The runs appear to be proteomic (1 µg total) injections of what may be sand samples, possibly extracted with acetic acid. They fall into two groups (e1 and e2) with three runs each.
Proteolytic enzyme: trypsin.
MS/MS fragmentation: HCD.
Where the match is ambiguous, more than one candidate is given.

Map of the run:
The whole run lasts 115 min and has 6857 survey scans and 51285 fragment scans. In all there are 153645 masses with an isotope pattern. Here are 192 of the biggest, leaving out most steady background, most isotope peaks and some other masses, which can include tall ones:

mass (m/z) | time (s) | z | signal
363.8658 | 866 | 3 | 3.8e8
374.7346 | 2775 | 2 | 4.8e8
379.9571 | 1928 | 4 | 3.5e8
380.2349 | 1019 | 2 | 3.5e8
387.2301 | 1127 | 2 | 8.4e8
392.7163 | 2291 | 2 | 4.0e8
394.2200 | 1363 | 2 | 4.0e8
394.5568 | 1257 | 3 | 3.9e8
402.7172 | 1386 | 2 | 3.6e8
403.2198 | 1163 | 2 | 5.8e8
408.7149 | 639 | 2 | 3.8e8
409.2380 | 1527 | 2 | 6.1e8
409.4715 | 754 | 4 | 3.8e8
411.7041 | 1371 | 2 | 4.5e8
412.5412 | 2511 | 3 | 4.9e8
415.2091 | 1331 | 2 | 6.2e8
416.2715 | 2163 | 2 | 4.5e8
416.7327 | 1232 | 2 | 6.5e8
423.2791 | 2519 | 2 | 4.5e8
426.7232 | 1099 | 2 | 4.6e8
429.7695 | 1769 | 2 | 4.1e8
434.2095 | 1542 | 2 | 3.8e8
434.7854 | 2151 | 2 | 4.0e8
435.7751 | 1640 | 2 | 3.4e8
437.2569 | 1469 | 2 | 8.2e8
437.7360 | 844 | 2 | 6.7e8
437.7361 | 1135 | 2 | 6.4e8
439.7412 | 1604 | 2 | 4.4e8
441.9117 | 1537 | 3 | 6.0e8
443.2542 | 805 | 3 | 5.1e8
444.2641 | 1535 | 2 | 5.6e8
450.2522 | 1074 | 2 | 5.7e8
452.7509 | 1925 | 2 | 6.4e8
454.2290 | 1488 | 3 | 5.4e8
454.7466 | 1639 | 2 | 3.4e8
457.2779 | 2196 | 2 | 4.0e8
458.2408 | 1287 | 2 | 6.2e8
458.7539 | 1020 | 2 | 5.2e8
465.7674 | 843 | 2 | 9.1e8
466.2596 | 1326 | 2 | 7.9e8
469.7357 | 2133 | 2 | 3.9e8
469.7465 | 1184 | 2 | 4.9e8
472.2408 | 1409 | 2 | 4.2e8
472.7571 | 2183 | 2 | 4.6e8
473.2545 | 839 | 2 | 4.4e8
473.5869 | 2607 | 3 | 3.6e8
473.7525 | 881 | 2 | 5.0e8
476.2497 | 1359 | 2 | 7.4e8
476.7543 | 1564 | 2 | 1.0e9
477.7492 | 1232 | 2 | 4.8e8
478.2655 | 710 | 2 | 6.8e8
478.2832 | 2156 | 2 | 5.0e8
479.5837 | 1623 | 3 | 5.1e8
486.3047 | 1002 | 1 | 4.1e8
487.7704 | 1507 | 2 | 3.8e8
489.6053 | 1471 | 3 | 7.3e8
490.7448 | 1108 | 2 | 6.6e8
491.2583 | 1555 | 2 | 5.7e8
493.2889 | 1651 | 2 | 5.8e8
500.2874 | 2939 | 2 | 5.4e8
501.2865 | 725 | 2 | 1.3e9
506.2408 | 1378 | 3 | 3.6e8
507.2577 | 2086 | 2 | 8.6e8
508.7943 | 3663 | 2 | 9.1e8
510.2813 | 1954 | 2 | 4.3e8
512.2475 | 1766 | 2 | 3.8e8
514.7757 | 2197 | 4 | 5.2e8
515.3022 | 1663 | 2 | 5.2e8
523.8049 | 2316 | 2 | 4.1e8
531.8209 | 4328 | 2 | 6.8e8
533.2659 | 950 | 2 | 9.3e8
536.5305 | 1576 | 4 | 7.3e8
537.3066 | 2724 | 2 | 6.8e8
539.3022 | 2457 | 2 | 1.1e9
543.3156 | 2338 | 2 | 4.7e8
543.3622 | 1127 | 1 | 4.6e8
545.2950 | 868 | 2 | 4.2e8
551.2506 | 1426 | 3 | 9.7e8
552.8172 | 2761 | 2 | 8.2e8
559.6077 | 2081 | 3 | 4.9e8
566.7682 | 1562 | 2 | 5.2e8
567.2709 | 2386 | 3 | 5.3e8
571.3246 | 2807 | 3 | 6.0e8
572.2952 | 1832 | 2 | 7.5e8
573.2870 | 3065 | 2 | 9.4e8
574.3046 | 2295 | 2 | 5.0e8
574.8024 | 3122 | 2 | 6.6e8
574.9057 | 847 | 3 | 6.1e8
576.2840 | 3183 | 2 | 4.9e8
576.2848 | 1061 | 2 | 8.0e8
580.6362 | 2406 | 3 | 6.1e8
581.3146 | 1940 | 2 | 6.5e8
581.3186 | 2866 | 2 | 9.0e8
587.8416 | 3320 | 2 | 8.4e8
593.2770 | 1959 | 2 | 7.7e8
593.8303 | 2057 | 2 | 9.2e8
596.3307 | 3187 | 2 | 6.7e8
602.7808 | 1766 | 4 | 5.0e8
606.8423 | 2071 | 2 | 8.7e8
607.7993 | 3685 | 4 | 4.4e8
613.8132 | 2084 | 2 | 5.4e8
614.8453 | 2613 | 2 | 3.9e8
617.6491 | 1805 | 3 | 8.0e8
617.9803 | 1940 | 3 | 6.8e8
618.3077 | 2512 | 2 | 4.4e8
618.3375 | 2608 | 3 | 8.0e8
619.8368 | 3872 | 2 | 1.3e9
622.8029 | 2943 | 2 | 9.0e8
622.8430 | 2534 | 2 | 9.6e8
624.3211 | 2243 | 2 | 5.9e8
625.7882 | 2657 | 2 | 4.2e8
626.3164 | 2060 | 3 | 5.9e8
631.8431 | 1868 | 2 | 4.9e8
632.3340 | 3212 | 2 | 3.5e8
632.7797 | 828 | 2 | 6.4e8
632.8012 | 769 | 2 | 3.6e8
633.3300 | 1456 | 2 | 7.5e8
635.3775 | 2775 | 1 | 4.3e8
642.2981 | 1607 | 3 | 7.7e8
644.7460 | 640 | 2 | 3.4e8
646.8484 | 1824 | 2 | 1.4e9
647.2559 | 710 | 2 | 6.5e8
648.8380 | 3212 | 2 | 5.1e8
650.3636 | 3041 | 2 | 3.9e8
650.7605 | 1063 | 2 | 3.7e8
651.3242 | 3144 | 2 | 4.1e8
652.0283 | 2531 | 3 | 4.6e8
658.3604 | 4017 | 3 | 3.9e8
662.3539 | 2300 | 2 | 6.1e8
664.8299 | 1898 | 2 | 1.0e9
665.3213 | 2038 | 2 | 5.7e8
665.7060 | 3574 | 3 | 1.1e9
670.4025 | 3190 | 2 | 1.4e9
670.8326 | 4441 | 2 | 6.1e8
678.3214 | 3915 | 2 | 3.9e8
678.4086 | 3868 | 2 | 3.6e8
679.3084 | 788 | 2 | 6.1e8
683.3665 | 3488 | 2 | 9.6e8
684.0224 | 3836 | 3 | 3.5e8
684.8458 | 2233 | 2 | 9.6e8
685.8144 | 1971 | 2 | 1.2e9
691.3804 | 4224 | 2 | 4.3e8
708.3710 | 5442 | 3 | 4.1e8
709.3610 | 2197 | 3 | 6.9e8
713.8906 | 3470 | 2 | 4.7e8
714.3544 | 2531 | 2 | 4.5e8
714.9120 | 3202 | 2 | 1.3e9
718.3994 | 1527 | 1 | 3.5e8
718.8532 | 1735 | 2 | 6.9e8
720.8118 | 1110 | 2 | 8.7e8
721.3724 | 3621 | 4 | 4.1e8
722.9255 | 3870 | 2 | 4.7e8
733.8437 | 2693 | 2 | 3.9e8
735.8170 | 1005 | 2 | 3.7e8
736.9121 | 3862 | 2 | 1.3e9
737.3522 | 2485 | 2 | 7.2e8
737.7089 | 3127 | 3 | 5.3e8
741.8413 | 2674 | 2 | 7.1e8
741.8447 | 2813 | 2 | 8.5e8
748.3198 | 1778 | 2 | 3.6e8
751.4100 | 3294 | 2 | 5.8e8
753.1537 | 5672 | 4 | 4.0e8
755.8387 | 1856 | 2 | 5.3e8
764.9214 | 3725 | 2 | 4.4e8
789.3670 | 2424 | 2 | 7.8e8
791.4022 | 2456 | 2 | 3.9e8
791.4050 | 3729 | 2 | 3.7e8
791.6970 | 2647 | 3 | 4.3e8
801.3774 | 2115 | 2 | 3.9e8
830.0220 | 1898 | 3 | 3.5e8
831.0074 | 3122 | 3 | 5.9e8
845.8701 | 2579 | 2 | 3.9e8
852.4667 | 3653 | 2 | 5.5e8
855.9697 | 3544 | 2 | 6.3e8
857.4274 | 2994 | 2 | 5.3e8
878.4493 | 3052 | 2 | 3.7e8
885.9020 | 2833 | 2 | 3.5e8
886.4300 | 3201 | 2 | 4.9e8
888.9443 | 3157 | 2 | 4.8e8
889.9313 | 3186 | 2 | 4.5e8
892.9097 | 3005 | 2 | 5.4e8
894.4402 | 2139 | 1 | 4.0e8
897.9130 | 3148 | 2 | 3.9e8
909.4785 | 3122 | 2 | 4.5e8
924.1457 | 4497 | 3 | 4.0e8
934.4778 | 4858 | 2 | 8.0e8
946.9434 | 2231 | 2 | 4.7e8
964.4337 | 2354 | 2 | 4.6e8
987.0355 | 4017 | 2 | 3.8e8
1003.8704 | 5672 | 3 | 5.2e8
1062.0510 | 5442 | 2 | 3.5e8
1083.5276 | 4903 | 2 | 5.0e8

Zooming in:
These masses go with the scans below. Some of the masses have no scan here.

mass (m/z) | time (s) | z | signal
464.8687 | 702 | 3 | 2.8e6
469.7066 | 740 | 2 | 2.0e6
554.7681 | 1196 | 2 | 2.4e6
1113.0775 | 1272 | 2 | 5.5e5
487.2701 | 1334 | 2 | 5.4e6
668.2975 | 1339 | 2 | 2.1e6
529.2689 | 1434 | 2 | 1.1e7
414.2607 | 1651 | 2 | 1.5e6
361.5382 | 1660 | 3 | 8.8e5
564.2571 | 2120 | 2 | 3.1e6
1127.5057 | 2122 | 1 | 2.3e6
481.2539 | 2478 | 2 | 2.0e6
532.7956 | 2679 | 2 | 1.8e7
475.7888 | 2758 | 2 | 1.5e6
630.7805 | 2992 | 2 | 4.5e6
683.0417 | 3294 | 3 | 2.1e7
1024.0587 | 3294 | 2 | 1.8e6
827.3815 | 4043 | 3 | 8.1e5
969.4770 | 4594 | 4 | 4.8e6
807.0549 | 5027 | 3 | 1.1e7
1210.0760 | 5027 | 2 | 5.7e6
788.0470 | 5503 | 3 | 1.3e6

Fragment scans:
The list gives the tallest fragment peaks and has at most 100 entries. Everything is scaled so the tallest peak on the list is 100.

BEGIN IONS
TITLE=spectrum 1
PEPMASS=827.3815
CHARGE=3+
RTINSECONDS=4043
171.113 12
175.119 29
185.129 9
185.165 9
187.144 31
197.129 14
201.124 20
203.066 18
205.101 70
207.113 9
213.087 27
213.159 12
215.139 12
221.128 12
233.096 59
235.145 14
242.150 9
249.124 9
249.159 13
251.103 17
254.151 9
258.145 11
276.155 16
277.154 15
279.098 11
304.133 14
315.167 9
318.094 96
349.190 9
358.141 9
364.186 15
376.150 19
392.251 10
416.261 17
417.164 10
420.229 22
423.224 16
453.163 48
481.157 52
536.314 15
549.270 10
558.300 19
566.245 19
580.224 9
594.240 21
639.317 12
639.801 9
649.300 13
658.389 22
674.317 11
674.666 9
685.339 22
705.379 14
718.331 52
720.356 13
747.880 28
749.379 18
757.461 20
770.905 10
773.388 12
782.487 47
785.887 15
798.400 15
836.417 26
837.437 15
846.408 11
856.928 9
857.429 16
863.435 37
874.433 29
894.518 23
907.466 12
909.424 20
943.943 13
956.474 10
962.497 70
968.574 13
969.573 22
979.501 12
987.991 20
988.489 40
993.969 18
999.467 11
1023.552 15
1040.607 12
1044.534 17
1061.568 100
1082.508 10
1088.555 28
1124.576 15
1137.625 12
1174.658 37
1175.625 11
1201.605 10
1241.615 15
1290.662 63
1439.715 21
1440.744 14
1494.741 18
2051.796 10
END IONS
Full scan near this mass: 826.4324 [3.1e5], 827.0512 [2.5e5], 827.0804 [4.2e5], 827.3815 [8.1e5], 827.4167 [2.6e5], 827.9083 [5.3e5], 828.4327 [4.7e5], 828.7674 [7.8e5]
Annotated peaks: 175.119 is y1, 213.087 is b2-18, 894.518 is y7, 658.389 is y5, 1439.715 is y12, 757.461 is y6, 376.150 is b3-18, 993.969 is y17(2+), 416.261 is y3, 1023.552 is y8, 785.887 is y13(2+), 720.356 is y12(2+)
Best candidate: ETYVTAEDMGMDLEHVEILQR with an M+1 precursor
Confidence in the match: 0.90

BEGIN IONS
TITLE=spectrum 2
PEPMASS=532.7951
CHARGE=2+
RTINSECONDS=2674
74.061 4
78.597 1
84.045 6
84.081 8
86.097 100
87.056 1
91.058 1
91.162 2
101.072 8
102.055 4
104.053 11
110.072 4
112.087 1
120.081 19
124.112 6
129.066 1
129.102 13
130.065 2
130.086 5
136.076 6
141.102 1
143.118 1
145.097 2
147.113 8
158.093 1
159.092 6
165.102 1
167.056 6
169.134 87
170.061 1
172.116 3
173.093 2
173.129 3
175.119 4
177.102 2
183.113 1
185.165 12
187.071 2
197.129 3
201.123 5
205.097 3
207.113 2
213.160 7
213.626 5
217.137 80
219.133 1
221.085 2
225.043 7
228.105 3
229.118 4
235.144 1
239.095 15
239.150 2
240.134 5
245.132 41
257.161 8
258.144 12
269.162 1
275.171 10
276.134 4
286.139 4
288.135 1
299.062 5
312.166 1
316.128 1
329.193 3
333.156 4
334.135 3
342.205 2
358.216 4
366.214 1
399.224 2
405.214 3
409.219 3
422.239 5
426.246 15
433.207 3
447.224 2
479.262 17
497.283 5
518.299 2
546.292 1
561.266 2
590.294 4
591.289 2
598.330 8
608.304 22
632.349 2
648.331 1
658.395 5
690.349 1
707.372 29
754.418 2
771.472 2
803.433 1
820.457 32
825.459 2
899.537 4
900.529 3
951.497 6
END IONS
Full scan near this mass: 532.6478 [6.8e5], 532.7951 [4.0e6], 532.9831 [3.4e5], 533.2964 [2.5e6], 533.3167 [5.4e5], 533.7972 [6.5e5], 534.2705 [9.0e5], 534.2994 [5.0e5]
Annotated peaks: 86.097 is L/I immonium, 217.137 is a2, 245.132 is b2, 820.457 is y7, 707.372 is y6, 608.304 is y5, 120.081 is F immonium, 479.262 is y4, 129.102 is y1-18, 258.144 is y2-17, 185.165 is internal-IV-28, 104.053 is M immonium, 275.171 is y2, 84.081 is K-17 immonium, 101.072 is Q immonium, 147.113 is y1, 257.161 is y2-18, 213.160 is internal-IV, 951.497 is y8, 84.045 is E-18 immonium, 240.134 is y4(2+), 422.239 is y3, 130.086 is y1-17, 201.123 is internal-VE-28, 229.118 is internal-VE, 102.055 is E immonium, 358.216 is b3, 590.294 is y5-18, 333.156 is internal-GFQ, 286.139 is internal-VEG, 276.134 is internal-FQ, 405.214 is y3-17, 205.097 is internal-GF, 433.207 is internal-VEGF, 177.102 is internal-GF-28, 187.071 is internal-EG, 342.205 is internal-IVE, 399.224 is internal-IVEG, 803.433 is y7-17, 690.349 is y6-17
Best candidate: LMIVEGFQK
Confidence in the match: 0.99
Looks chimeric with: KPVVSFIAGVTAPPGR (3+, m/z 532.65): 175.119 is y1, 329.193 is y3, 426.246 is y4, 497.283 is y5, 598.330 is y6, 658.395 is b6, 754.418 is y8, 771.472 is b7, 825.459 is y9, 899.537 is b9

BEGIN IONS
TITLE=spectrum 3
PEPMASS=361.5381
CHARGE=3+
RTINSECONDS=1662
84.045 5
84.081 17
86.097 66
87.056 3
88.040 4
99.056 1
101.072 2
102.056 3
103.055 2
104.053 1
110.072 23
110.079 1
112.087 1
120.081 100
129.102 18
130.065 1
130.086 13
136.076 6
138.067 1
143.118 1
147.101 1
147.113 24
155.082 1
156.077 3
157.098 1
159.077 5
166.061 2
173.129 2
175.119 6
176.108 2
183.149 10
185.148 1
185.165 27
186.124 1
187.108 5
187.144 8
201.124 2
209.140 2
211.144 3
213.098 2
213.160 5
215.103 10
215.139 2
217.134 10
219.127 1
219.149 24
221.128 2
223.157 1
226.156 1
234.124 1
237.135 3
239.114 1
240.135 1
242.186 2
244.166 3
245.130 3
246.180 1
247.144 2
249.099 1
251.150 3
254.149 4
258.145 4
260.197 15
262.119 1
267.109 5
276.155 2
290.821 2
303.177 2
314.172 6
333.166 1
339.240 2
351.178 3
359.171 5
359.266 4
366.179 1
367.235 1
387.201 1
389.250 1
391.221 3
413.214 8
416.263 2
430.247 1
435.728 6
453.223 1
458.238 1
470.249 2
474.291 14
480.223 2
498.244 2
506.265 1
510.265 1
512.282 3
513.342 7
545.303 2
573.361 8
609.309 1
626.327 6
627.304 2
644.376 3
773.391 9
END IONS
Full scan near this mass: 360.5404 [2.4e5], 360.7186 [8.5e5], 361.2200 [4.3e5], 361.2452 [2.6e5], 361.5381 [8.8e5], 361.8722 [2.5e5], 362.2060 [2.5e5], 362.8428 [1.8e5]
Annotated peaks: 120.081 is F immonium, 86.097 is L/I immonium, 185.165 is a2, 147.113 is y1, 110.072 is H immonium, 129.102 is y1-18, 84.081 is K-17 immonium, 130.086 is y1-17, 217.134 is internal-PF-28, 183.149 is internal-LP-28, 773.391 is y6, 413.214 is y3, 626.327 is y5, 435.728 is y7(2+), 213.160 is b2, 267.109 is internal-HE, 84.045 is E-18 immonium, 359.171 is internal-PFN, 258.145 is y2-18, 245.130 is internal-PF, 102.056 is E immonium, 512.282 is y4, 87.056 is N immonium, 351.178 is internal-NVH, 211.144 is internal-LP, 237.135 is internal-VH, 290.821 is y7(3+), 498.244 is internal-FNVH, 276.155 is y2, 480.223 is internal-NVHE, 209.140 is internal-VH-28, 387.201 is y6(2+), 234.124 is internal-FN-28, 262.119 is internal-FN, 249.099 is internal-HE-18, 458.238 is internal-PFNV, 239.114 is internal-HE-28, 366.179 is internal-VHE
Best candidate: VLPFNVHEK
Confidence in the match: 0.99

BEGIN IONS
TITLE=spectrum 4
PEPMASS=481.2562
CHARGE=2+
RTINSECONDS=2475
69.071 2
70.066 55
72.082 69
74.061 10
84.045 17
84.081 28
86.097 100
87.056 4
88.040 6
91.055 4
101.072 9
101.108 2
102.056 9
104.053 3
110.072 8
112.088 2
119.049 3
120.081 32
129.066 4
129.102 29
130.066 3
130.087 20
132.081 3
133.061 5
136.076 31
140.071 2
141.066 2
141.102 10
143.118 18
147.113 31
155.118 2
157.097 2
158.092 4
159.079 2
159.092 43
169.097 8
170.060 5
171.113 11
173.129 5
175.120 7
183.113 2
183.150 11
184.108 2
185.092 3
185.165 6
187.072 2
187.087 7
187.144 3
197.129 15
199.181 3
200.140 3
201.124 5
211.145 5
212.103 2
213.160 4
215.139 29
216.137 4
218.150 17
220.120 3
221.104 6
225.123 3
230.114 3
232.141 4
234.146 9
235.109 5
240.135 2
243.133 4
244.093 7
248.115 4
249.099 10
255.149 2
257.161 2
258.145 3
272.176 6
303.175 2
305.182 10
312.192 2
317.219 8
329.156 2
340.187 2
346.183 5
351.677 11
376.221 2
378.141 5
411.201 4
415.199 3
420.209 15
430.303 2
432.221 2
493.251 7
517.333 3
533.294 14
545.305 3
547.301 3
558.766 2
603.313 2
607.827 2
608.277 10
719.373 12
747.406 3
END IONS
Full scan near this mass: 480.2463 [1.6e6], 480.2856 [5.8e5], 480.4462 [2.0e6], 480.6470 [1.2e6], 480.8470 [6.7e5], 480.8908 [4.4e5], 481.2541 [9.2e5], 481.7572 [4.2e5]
Annotated peaks: 86.097 is L/I immonium, 159.092 is W immonium, 147.113 is y1, 215.139 is a2, 129.102 is y1-18, 84.081 is K-17 immonium, 130.087 is y1-17, 84.045 is E-18 immonium, 420.209 is y4, 533.294 is y5, 719.373 is y6, 351.677 is y6-17(2+), 305.182 is y3, 234.146 is y2, 102.056 is a1, 88.040 is D immonium, 411.201 is b3-18, 216.137 is y2-18, 243.133 is b2, 258.145 is y5-18(2+), 225.123 is b2-18, 415.199 is internal-WLD, 101.108 is K immonium
Best candidate: ELWLDASK
Confidence in the match: 0.99

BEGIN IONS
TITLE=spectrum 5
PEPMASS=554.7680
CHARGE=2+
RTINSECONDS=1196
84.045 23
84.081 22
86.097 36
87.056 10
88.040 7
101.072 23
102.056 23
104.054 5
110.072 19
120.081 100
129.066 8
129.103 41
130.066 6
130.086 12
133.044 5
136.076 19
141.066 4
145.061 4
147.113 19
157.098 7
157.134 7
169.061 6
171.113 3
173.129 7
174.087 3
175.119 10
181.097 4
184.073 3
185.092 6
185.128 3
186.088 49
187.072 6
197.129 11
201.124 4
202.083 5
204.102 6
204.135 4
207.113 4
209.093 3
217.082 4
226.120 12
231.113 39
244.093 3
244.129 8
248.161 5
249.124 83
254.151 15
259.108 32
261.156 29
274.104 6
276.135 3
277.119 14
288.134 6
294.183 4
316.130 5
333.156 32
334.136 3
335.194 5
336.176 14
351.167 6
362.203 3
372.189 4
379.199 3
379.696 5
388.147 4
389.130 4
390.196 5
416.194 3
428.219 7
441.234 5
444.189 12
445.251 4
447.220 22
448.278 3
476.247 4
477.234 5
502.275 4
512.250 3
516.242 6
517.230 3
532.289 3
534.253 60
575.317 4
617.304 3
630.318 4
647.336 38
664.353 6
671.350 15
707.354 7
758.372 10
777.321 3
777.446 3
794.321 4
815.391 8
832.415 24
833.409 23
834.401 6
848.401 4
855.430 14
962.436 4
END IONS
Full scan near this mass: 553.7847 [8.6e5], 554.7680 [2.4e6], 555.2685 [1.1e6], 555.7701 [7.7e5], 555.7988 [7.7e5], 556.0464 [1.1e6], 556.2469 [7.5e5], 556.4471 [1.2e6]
Annotated peaks: 120.081 is F immonium, 249.124 is a2, 534.253 is y5, 186.088 is internal-GQ, 129.103 is y1-18, 647.336 is y6, 86.097 is L/I immonium, 259.108 is b2-18, 333.156 is internal-FGQ, 261.156 is y2, 832.415 is y8, 84.045 is E-18 immonium, 101.072 is Q immonium, 102.056 is a1, 84.081 is K-17 immonium, 447.220 is y4, 147.113 is y1, 277.119 is b2, 130.086 is y1-17, 444.189 is b4-18, 87.056 is N immonium, 758.372 is y7-17, 815.391 is y8-17, 244.129 is y2-17, 173.129 is internal-IS-28, 187.072 is internal-GE, 274.104 is internal-SGE, 516.242 is y5-18, 169.061 is internal-GE-18, 316.130 is b3-18, 390.196 is y3, 372.189 is y3-18, 201.124 is internal-IS, 145.061 is internal-SG, 388.147 is internal-SGEN, 244.093 is internal-EN, 517.230 is y5-17, 379.199 is y7-18(2+), 334.136 is b3
Best candidate: EFGQISGENK
Confidence in the match: 0.99

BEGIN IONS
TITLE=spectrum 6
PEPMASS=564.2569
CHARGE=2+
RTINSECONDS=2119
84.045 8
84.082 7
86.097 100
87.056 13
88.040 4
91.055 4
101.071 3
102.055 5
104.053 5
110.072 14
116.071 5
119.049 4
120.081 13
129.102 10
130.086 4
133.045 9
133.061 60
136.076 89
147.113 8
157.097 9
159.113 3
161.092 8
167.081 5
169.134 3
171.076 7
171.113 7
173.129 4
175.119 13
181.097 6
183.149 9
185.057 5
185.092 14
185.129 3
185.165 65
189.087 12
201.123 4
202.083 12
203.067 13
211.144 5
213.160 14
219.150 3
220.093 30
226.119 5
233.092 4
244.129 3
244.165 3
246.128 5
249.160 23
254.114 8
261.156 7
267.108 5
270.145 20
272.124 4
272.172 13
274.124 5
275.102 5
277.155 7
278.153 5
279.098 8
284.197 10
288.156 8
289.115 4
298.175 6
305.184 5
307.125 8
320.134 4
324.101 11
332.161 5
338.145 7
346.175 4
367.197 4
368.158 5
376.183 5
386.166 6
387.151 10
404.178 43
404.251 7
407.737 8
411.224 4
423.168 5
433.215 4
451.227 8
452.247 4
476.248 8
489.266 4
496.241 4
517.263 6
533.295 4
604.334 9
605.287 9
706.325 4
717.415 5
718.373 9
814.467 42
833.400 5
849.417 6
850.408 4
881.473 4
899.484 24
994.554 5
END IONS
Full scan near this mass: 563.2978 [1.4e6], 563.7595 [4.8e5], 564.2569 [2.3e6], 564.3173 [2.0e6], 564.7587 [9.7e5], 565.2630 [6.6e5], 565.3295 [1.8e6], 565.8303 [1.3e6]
Annotated peaks: 86.097 is L/I immonium, 136.076 is Y immonium, 133.061 is y1, 404.178 is y4, 220.093 is y2, 270.145 is b3-18, 185.092 is internal-PS, 203.067 is y2-17, 87.056 is N immonium, 189.087 is b2, 202.083 is y2-18, 324.101 is internal-YC[Carbamidomethyl], 387.151 is y4-17, 183.149 is internal-LP-28, 157.097 is internal-PS-28, 254.114 is internal-PSS-18, 161.092 is a2, 288.156 is b3, 307.125 is y3, 171.076 is b2-18, 298.175 is internal-LPS, 386.166 is y4-18, 517.263 is y5, 167.081 is internal-PS-18, 423.168 is internal-VYC[Carbamidomethyl], 246.128 is internal-C[Carbamidomethyl]L-28, 274.124 is internal-C[Carbamidomethyl]L, 211.144 is internal-LP, 272.124 is internal-PSS, 706.325 is b6-18, 289.115 is y3-18
Best candidate: TSVYC[Carbamidomethyl]LPSSN
Confidence in the match: 0.99

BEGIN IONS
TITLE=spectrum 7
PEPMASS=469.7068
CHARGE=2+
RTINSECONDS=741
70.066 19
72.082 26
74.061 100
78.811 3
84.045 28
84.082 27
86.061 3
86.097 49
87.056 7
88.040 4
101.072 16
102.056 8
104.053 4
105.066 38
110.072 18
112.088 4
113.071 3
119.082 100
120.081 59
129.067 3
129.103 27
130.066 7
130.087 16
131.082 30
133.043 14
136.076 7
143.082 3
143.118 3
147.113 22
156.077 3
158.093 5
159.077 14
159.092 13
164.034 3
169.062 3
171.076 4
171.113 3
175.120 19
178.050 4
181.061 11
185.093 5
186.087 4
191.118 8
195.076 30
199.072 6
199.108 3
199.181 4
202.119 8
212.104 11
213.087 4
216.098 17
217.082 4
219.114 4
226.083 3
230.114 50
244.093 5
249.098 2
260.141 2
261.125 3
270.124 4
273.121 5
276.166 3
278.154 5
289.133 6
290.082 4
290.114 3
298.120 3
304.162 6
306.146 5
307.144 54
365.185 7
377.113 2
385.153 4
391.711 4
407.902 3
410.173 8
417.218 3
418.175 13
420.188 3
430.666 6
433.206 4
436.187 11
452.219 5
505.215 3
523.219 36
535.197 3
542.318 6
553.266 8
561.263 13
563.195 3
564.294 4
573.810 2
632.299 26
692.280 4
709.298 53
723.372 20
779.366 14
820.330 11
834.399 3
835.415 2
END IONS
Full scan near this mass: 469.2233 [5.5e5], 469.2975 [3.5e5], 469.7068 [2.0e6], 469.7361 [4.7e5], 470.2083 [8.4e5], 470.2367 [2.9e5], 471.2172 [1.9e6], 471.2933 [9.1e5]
Annotated peaks: 74.061 is a1, 307.144 is y2, 709.298 is y5, 230.114 is b2, 523.219 is y4, 84.045 is E-18 immonium, 129.103 is y1-18, 84.082 is K-17 immonium, 147.113 is y1, 130.087 is y1-17, 101.072 is Q immonium, 133.043 is C(cam) immonium, 159.092 is W immonium, 418.175 is y3-18, 436.187 is y3, 820.330 is y6-17, 212.104 is b2-18, 102.056 is E immonium, 410.173 is y6-18(2+), 202.119 is a2, 289.133 is y2-18, 213.087 is b2-17, 290.114 is y2-17, 563.195 is internal-WSEC[Carbamidomethyl], 377.113 is internal-SEC[Carbamidomethyl]
Best candidate: TQWSEC[Carbamidomethyl]K
Confidence in the match: 0.99

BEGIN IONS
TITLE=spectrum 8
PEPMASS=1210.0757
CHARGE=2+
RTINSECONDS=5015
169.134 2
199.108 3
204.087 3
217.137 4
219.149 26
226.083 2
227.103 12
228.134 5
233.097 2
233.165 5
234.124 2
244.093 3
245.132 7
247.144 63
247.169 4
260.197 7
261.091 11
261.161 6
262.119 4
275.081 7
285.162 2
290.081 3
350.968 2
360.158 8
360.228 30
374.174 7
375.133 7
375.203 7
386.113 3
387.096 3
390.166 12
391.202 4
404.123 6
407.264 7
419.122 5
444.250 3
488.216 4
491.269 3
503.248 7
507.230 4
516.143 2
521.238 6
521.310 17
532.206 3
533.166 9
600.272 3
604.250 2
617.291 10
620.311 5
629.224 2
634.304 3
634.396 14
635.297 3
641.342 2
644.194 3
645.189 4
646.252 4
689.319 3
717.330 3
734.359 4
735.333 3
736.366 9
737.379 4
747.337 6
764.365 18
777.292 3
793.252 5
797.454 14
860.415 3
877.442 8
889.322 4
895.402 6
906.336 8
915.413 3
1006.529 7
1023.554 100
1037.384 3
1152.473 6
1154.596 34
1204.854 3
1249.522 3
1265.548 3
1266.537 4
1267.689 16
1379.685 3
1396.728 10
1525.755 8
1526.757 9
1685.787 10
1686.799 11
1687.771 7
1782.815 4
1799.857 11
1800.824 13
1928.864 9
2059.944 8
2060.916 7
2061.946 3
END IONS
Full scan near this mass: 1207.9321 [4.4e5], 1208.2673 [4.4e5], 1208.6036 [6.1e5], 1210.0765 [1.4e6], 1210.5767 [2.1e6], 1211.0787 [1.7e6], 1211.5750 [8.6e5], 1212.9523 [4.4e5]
Annotated peaks: 1023.554 is y8, 247.144 is b2, 1154.596 is y9, 360.228 is b3, 219.149 is a2, 764.365 is internal-PEYLNF, 521.310 is y4, 1267.689 is y10, 797.454 is y6, 634.396 is y5, 390.166 is internal-PEY, 227.103 is internal-PE, 261.091 is internal-ME, 1799.857 is y14, 1686.799 is y13 iso1, 617.291 is internal-PEYLN, 1396.728 is y11, 1685.787 is y13, 1928.864 is y15, 1526.757 is y12 iso1, 533.166 is internal-ENC[Carbamidomethyl]E, 1525.755 is y12, 2059.944 is y16, 375.203 is internal-LNF, 407.264 is y3, 260.197 is y2, 503.248 is internal-PEYL, 374.174 is internal-IME, 375.133 is internal-MEN, 1006.529 is y8-17, 245.132 is internal-IM, 275.081 is internal-NC[Carbamidomethyl], 404.123 is internal-ENC[Carbamidomethyl], 261.161 is internal-FI, 1152.473 is b9, 620.311 is b5, 233.165 is internal-FI-28, 419.122 is internal-C[Carbamidomethyl]EE, 228.134 is internal-LN, 217.137 is internal-IM-28, 1782.815 is y14-17, 262.119 is internal-NF, 488.216 is internal-IMEN, 734.359 is b6, 1265.548 is b10, 1379.685 is y11-17, 290.081 is internal-C[Carbamidomethyl]E, 199.108 is internal-PE-28, 532.206 is internal-C[Carbamidomethyl]EEL, 491.269 is b4, 244.093 is internal-EN, 386.113 is internal-ENC[Carbamidomethyl]-18, 717.330 is b6-17, 234.124 is internal-NF-28, 233.097 is internal-ME-28, 226.083 is internal-EN-18
Best candidate: VFIMENC[Carbamidomethyl]EELMPEYLNFIK
Confidence in the match: 0.99

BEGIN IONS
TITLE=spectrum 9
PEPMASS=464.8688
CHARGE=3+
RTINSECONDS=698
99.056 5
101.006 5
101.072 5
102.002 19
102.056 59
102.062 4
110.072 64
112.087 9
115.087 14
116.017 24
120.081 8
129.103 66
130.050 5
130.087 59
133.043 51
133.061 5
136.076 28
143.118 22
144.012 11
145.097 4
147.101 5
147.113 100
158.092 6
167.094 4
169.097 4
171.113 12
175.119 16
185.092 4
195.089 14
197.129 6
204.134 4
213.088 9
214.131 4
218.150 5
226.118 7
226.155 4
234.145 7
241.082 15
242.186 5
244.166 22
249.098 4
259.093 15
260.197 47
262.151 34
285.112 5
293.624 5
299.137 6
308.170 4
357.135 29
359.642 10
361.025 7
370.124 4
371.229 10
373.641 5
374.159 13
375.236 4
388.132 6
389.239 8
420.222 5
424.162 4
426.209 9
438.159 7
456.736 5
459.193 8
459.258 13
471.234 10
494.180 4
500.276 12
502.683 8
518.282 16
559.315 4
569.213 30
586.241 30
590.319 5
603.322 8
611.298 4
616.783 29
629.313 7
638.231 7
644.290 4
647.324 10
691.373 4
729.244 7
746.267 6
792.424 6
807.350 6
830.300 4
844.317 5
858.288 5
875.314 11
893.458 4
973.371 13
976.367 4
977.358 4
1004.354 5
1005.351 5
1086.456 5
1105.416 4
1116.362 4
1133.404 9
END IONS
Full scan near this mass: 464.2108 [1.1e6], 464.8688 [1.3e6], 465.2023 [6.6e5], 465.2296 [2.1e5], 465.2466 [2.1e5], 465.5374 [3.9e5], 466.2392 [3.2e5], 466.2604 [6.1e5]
Annotated peaks: 147.113 is y1, 129.103 is y1-18, 102.056 is E immonium, 130.087 is y1-17, 133.043 is a1, 260.197 is y2, 586.241 is b5, 569.213 is b5-17, 357.135 is b3-17, 616.783 is y10(2+), 518.282 is y4, 259.093 is internal-EE, 241.082 is internal-EE-18, 374.159 is b3, 500.276 is y4-18, 875.314 is b7, 371.229 is y3-18, 647.324 is y5, 426.209 is internal-GRPD, 112.087 is R-17 immonium, 1133.404 is b9, 213.088 is internal-PD, 389.239 is y3, 502.683 is b8(2+), 459.193 is precursor-17(3+), 629.313 is y5-18, 729.244 is b6-17, 438.159 is b7(2+), 388.132 is internal-EEE, 746.267 is b6, 807.350 is y6, 293.624 is b5(2+), 285.112 is b5-17(2+), 858.288 is b7-17, 1005.351 is b8 iso1, 1004.354 is b8, 242.186 is y2-18, 373.641 is b6(2+), 976.367 is a8, 1116.362 is b9-17, 370.124 is internal-EEE-18, 214.131 is internal-GR, 185.092 is internal-PD-28
Best candidate: C[Carbamidomethyl]GRPDC[Carbamidomethyl]EEEIK
Confidence in the match: 0.99

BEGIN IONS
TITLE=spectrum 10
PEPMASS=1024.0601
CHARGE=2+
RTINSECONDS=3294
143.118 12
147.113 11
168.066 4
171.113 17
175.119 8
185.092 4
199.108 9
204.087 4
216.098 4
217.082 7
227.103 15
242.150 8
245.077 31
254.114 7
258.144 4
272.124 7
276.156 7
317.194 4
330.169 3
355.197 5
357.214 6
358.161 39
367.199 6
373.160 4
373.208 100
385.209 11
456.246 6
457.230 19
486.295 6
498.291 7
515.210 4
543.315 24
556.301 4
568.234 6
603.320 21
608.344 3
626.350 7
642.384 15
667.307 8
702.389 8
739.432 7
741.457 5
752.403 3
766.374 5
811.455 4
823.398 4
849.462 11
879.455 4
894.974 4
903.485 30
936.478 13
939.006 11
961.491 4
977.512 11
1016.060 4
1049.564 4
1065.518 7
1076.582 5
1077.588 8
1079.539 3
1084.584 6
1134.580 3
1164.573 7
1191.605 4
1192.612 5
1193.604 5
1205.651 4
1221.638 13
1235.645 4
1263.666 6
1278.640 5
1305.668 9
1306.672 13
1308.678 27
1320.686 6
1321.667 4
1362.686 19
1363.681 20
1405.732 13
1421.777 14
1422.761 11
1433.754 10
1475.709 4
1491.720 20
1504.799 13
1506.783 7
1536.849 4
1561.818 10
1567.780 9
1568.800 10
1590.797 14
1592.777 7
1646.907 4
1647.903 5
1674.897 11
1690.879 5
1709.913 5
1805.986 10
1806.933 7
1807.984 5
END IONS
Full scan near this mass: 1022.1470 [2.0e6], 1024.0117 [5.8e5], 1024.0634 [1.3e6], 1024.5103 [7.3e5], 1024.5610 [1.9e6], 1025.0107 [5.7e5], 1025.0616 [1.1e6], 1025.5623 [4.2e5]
Annotated peaks: 373.208 is y3, 903.485 is y17(2+), 1308.678 is y12, 543.315 is y5, 171.113 is b2, 227.103 is internal-PE, 642.384 is y6, 1421.777 is y13, 1405.732 is b14, 1221.638 is y11, 1306.672 is b13, 1504.799 is b15, 143.118 is a2, 1674.897 is b17, 939.006 is y18(2+), 385.209 is internal-PSSL, 147.113 is y1, 1805.986 is y17, 1561.818 is b16, 199.108 is internal-PE-28, 242.150 is b3, 702.389 is y13-18(2+), 272.124 is internal-PSS, 498.291 is internal-PSSLI, 276.156 is y2, 254.114 is internal-PSS-18, 626.350 is b7, 739.432 is b8, 486.295 is y4, 1084.584 is y10, 355.197 is y3-18, 1647.903 is a17 iso1, 741.457 is y7, 258.144 is y2-18, 811.455 is y15(2+), 894.974 is y17-17(2+), 185.092 is internal-PS, 1646.907 is a17, 608.344 is b7-18
Best candidate: AVAPSSLISHDDLVVGLPEK
Confidence in the match: 0.99
Looks chimeric with: DEIVVEGNDVQFVSQAAAR (2+, m/z 1024.01): 175.119 is y1, 245.077 is b2, 317.194 is y3, 358.161 is b3, 457.230 is b4, 556.301 is b5, 603.320 is y6, 849.462 is y8, 977.512 is y9, 1076.582 is y10, 1191.605 is y11, 1362.686 is y13, 1491.720 is y14, 1590.797 is y15

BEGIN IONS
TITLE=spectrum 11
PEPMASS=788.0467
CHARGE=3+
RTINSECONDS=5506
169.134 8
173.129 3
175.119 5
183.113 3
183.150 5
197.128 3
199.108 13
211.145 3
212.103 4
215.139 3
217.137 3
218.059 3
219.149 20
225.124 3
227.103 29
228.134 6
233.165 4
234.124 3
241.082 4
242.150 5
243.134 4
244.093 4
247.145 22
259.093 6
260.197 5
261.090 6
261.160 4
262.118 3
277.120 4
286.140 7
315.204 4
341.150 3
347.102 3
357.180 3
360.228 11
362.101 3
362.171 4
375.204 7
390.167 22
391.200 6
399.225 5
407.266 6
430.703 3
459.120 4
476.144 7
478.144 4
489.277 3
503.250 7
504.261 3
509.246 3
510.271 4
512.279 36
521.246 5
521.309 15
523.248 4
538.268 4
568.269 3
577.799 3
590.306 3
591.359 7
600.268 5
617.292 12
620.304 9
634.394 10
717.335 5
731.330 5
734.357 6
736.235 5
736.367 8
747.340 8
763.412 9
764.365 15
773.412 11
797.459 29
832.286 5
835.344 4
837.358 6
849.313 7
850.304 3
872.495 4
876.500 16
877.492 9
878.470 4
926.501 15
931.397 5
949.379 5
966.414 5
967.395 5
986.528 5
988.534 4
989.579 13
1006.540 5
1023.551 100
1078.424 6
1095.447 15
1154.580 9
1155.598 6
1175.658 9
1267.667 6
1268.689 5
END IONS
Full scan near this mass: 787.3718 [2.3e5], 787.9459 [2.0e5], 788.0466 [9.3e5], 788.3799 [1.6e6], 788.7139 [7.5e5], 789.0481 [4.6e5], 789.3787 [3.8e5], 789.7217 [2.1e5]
Compared with scan 8, this peptide measures about 57.02 Da lighter. Recurring here: scan 8's y2, y3, y4, y5, y6, y8, y9 and y10. Shifted by that mass: scan 8's b9 to 1095.447.
Annotated peaks: 1023.551 is y8, 512.279 is y8(2+), 797.459 is y6, 227.103 is internal-PE, 390.167 is internal-PEY, 247.145 is b2, 219.149 is a2, 926.501 is y7, 521.309 is y4, 1095.447 is b9, 764.365 is internal-PEYLNF, 199.108 is internal-PE-28, 617.292 is internal-PEYLN, 360.228 is b3, 634.394 is y5, 620.304 is b5, 1154.580 is y9, 503.250 is internal-PEYL, 375.204 is internal-LNF, 476.144 is internal-ENCE, 837.358 is b7, 1078.424 is b9-17, 228.134 is internal-LN, 407.266 is y3, 259.093 is internal-EE, 391.200 is internal-YLN, 734.357 is b6, 261.090 is internal-ME, 1267.667 is y10, 1006.540 is y8-17, 521.246 is internal-FIME, 260.197 is y2, 717.335 is b6-17, 399.225 is y6(2+), 966.414 is b8, 949.379 is b8-17, 538.268 is internal-YLNF, 261.160 is y4(2+), 478.144 is internal-MENC, 244.093 is internal-EN, 241.082 is internal-EE-18, 243.134 is internal-EL, 218.059 is internal-NC, 347.102 is internal-ENC, 234.124 is internal-NF-28, 577.799 is y9(2+), 262.118 is internal-NF, 225.124 is internal-EL-18, 215.139 is internal-EL-28, 362.101 is internal-CEE
Best candidate: VFIMENCEELMPEYLNFIK
Confidence in the match: 0.99

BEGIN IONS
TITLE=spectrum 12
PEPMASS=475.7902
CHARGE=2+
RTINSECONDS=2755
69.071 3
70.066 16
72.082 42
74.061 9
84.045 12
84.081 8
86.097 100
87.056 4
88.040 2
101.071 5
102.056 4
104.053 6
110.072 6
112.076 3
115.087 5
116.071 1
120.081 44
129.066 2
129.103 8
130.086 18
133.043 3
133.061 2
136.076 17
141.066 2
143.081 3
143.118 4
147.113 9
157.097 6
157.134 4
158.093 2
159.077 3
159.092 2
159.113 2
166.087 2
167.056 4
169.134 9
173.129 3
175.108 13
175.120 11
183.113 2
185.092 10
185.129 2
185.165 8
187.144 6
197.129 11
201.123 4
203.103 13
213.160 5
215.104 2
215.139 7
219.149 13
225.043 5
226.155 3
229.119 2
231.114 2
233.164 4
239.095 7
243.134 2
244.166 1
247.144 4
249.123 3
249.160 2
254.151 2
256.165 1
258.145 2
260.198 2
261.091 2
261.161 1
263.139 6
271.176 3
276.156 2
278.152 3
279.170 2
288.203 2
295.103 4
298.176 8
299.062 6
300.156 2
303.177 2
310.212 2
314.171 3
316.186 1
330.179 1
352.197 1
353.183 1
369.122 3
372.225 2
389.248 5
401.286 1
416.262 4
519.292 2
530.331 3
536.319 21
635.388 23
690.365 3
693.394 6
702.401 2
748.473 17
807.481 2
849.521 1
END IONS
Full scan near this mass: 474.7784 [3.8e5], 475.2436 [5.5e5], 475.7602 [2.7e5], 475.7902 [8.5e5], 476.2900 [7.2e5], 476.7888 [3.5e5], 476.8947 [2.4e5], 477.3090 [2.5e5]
Annotated peaks: 86.097 is L/I immonium, 120.081 is F immonium, 72.082 is V immonium, 635.388 is y5, 536.319 is y4, 748.473 is y6, 219.149 is internal-VF-28, 175.108 is a2, 203.103 is b2, 175.120 is y1, 197.129 is internal-TI-18, 185.092 is b2-18, 74.061 is a1, 298.176 is b3-18, 185.165 is internal-IV-28, 215.139 is internal-TI, 187.144 is internal-TI-28, 389.248 is y3, 213.160 is internal-IV, 416.262 is y7-18(2+), 247.144 is internal-VF, 271.176 is y2-17, 249.123 is internal-FT, 372.225 is y3-17, 288.203 is y2, 231.114 is internal-FT-18, 158.093 is y1-17, 519.292 is y4-17, 316.186 is b3, 849.521 is y7
Best candidate: TTIVFTLR
Confidence in the match: 0.99

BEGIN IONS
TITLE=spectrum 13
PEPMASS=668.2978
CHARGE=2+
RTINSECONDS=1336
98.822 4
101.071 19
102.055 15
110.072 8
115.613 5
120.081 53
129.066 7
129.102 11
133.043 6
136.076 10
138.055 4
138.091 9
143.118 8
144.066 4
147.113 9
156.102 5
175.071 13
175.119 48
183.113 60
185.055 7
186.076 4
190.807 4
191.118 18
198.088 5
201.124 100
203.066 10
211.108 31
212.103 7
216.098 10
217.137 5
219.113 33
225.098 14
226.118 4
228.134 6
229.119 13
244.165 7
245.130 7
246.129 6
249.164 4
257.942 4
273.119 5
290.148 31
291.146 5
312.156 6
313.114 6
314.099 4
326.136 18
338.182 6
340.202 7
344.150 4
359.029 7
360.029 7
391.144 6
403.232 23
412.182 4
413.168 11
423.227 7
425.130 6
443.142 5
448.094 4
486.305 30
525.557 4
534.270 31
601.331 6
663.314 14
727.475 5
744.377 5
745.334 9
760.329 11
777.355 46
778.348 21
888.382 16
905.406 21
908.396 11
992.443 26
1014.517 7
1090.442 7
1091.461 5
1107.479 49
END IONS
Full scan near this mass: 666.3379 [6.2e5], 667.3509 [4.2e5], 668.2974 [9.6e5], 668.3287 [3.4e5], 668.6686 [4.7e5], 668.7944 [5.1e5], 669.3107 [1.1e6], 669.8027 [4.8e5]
Annotated peaks: 201.124 is a2, 1107.479 is y9, 175.119 is y1, 777.355 is y6, 290.148 is y2, 534.270 is y4, 211.108 is b2-18, 992.443 is y8, 403.232 is y3, 905.406 is y7, 101.071 is Q immonium, 326.136 is b3-18, 888.382 is y7-17, 102.055 is a1, 663.314 is y5, 175.071 is internal-DS-28, 229.119 is b2, 760.329 is y6-17, 413.168 is b4-18, 216.098 is internal-SQ, 203.066 is internal-DS, 185.055 is internal-DS-18, 245.130 is internal-ML, 1090.442 is y9-17, 273.119 is y2-17, 217.137 is internal-ML-28, 198.088 is internal-SQ-18, 344.150 is b3
Best candidate: EVDSQNEMLDR
Confidence in the match: 0.99

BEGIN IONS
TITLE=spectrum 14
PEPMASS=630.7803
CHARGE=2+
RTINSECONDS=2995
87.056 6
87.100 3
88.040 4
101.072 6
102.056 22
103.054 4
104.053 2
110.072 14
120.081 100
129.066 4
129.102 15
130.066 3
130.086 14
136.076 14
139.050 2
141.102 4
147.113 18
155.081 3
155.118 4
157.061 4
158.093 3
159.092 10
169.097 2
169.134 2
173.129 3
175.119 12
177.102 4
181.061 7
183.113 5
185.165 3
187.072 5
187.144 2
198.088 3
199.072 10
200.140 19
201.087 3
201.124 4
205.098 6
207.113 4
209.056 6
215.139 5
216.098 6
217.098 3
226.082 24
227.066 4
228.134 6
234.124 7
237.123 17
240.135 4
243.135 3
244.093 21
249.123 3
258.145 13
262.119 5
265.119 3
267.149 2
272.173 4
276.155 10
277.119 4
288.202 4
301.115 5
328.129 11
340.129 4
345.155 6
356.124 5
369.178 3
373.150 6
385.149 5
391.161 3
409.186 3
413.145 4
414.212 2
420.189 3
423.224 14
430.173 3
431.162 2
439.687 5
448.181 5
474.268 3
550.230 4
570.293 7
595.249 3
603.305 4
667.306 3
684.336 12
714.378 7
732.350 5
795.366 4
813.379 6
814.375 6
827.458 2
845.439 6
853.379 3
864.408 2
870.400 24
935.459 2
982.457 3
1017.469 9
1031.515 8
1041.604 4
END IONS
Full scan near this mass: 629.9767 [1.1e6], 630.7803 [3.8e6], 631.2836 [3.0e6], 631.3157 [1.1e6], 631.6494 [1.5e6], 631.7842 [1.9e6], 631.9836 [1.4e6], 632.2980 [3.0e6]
Annotated peaks: 120.081 is F immonium, 226.082 is b2-18, 870.400 is y7, 102.056 is a1, 244.093 is b2, 147.113 is y1, 129.102 is y1-18, 130.086 is y1-17, 423.224 is y3, 258.145 is y2-18, 684.336 is y5, 276.155 is y2, 1017.469 is y8, 570.293 is y4, 234.124 is internal-NF-28, 813.379 is y6, 87.056 is N immonium, 373.150 is b3-18, 216.098 is a2, 205.098 is internal-FG, 301.115 is internal-GEN, 262.119 is internal-NF, 448.181 is b4, 187.072 is internal-GE, 227.066 is b2-17, 177.102 is internal-FG-28, 277.119 is internal-FE, 795.366 is y6-18, 420.189 is a4, 853.379 is y7-17, 249.123 is internal-FE-28, 409.186 is internal-NFF, 667.306 is y5-17, 430.173 is b4-18, 391.161 is b3
Best candidate: ENFGENFFEK
Confidence in the match: 0.99

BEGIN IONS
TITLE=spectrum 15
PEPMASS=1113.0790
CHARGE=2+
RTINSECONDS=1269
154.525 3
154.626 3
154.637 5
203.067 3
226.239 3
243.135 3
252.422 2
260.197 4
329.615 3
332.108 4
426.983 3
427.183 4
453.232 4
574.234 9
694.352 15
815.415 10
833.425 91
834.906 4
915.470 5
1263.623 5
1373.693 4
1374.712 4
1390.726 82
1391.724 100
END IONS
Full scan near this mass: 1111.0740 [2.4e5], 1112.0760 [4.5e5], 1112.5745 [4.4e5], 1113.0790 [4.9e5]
Annotated peaks: none
Best candidate: not identified

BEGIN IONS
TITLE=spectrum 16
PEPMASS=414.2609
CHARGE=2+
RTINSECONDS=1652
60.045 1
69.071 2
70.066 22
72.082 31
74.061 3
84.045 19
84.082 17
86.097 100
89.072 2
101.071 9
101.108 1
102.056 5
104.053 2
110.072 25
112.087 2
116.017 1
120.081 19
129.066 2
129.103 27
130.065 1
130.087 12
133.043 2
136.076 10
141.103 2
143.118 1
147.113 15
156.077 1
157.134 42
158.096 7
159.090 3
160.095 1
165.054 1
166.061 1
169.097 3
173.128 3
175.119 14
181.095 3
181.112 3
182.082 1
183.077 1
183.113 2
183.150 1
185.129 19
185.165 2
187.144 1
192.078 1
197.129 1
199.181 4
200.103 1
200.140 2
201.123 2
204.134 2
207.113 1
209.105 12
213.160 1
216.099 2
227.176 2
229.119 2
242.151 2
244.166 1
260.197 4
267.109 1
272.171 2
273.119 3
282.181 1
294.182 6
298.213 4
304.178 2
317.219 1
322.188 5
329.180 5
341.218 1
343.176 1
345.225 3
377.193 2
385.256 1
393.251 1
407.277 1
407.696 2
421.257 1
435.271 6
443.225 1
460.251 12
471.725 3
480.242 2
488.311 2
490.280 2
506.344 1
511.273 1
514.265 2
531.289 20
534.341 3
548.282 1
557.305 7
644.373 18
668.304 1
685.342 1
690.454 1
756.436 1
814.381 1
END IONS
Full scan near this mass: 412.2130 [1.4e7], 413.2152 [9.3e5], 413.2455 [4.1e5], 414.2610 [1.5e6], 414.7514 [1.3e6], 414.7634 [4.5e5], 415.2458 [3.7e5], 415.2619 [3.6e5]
Annotated peaks: 86.097 is L/I immonium, 72.082 is V immonium, 129.103 is y1-18, 110.072 is H immonium, 120.081 is F immonium, 84.082 is K-17 immonium, 147.113 is y1, 209.105 is b2, 130.087 is y1-17, 435.271 is b4, 294.182 is y2, 322.188 is b3, 298.213 is internal-ALI, 534.341 is b5, 181.112 is a2, 304.178 is b3-18, 101.108 is K immonium, 690.454 is y6, 407.277 is a4, 506.344 is a5, 393.251 is y3
Best candidate: HALIVFK
Confidence in the match: 0.99

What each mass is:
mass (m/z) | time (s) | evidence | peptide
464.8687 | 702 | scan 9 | C[Carbamidomethyl]GRPDC[Carbamidomethyl]EEEIK
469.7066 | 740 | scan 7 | TQWSEC[Carbamidomethyl]K
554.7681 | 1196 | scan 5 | EFGQISGENK
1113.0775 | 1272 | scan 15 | unknown
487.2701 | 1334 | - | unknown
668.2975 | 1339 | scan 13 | EVDSQNEMLDR
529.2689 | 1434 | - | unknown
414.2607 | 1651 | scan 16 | HALIVFK
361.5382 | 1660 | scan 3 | VLPFNVHEK
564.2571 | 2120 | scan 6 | TSVYC[Carbamidomethyl]LPSSN
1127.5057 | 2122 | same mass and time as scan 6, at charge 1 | TSVYC[Carbamidomethyl]LPSSN
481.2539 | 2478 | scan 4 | ELWLDASK
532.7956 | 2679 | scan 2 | LMIVEGFQK
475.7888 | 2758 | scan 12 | TTIVFTLR
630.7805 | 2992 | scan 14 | ENFGENFFEK
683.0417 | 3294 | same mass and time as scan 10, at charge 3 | AVAPSSLISHDDLVVGLPEK
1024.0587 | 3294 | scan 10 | AVAPSSLISHDDLVVGLPEK
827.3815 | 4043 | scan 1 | ETYVTAEDMGMDLEHVEILQR with an M+1 precursor
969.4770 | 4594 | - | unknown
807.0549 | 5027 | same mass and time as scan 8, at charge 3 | VFIMENC[Carbamidomethyl]EELMPEYLNFIK
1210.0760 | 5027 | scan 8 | VFIMENC[Carbamidomethyl]EELMPEYLNFIK
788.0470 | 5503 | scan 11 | VFIMENCEELMPEYLNFIK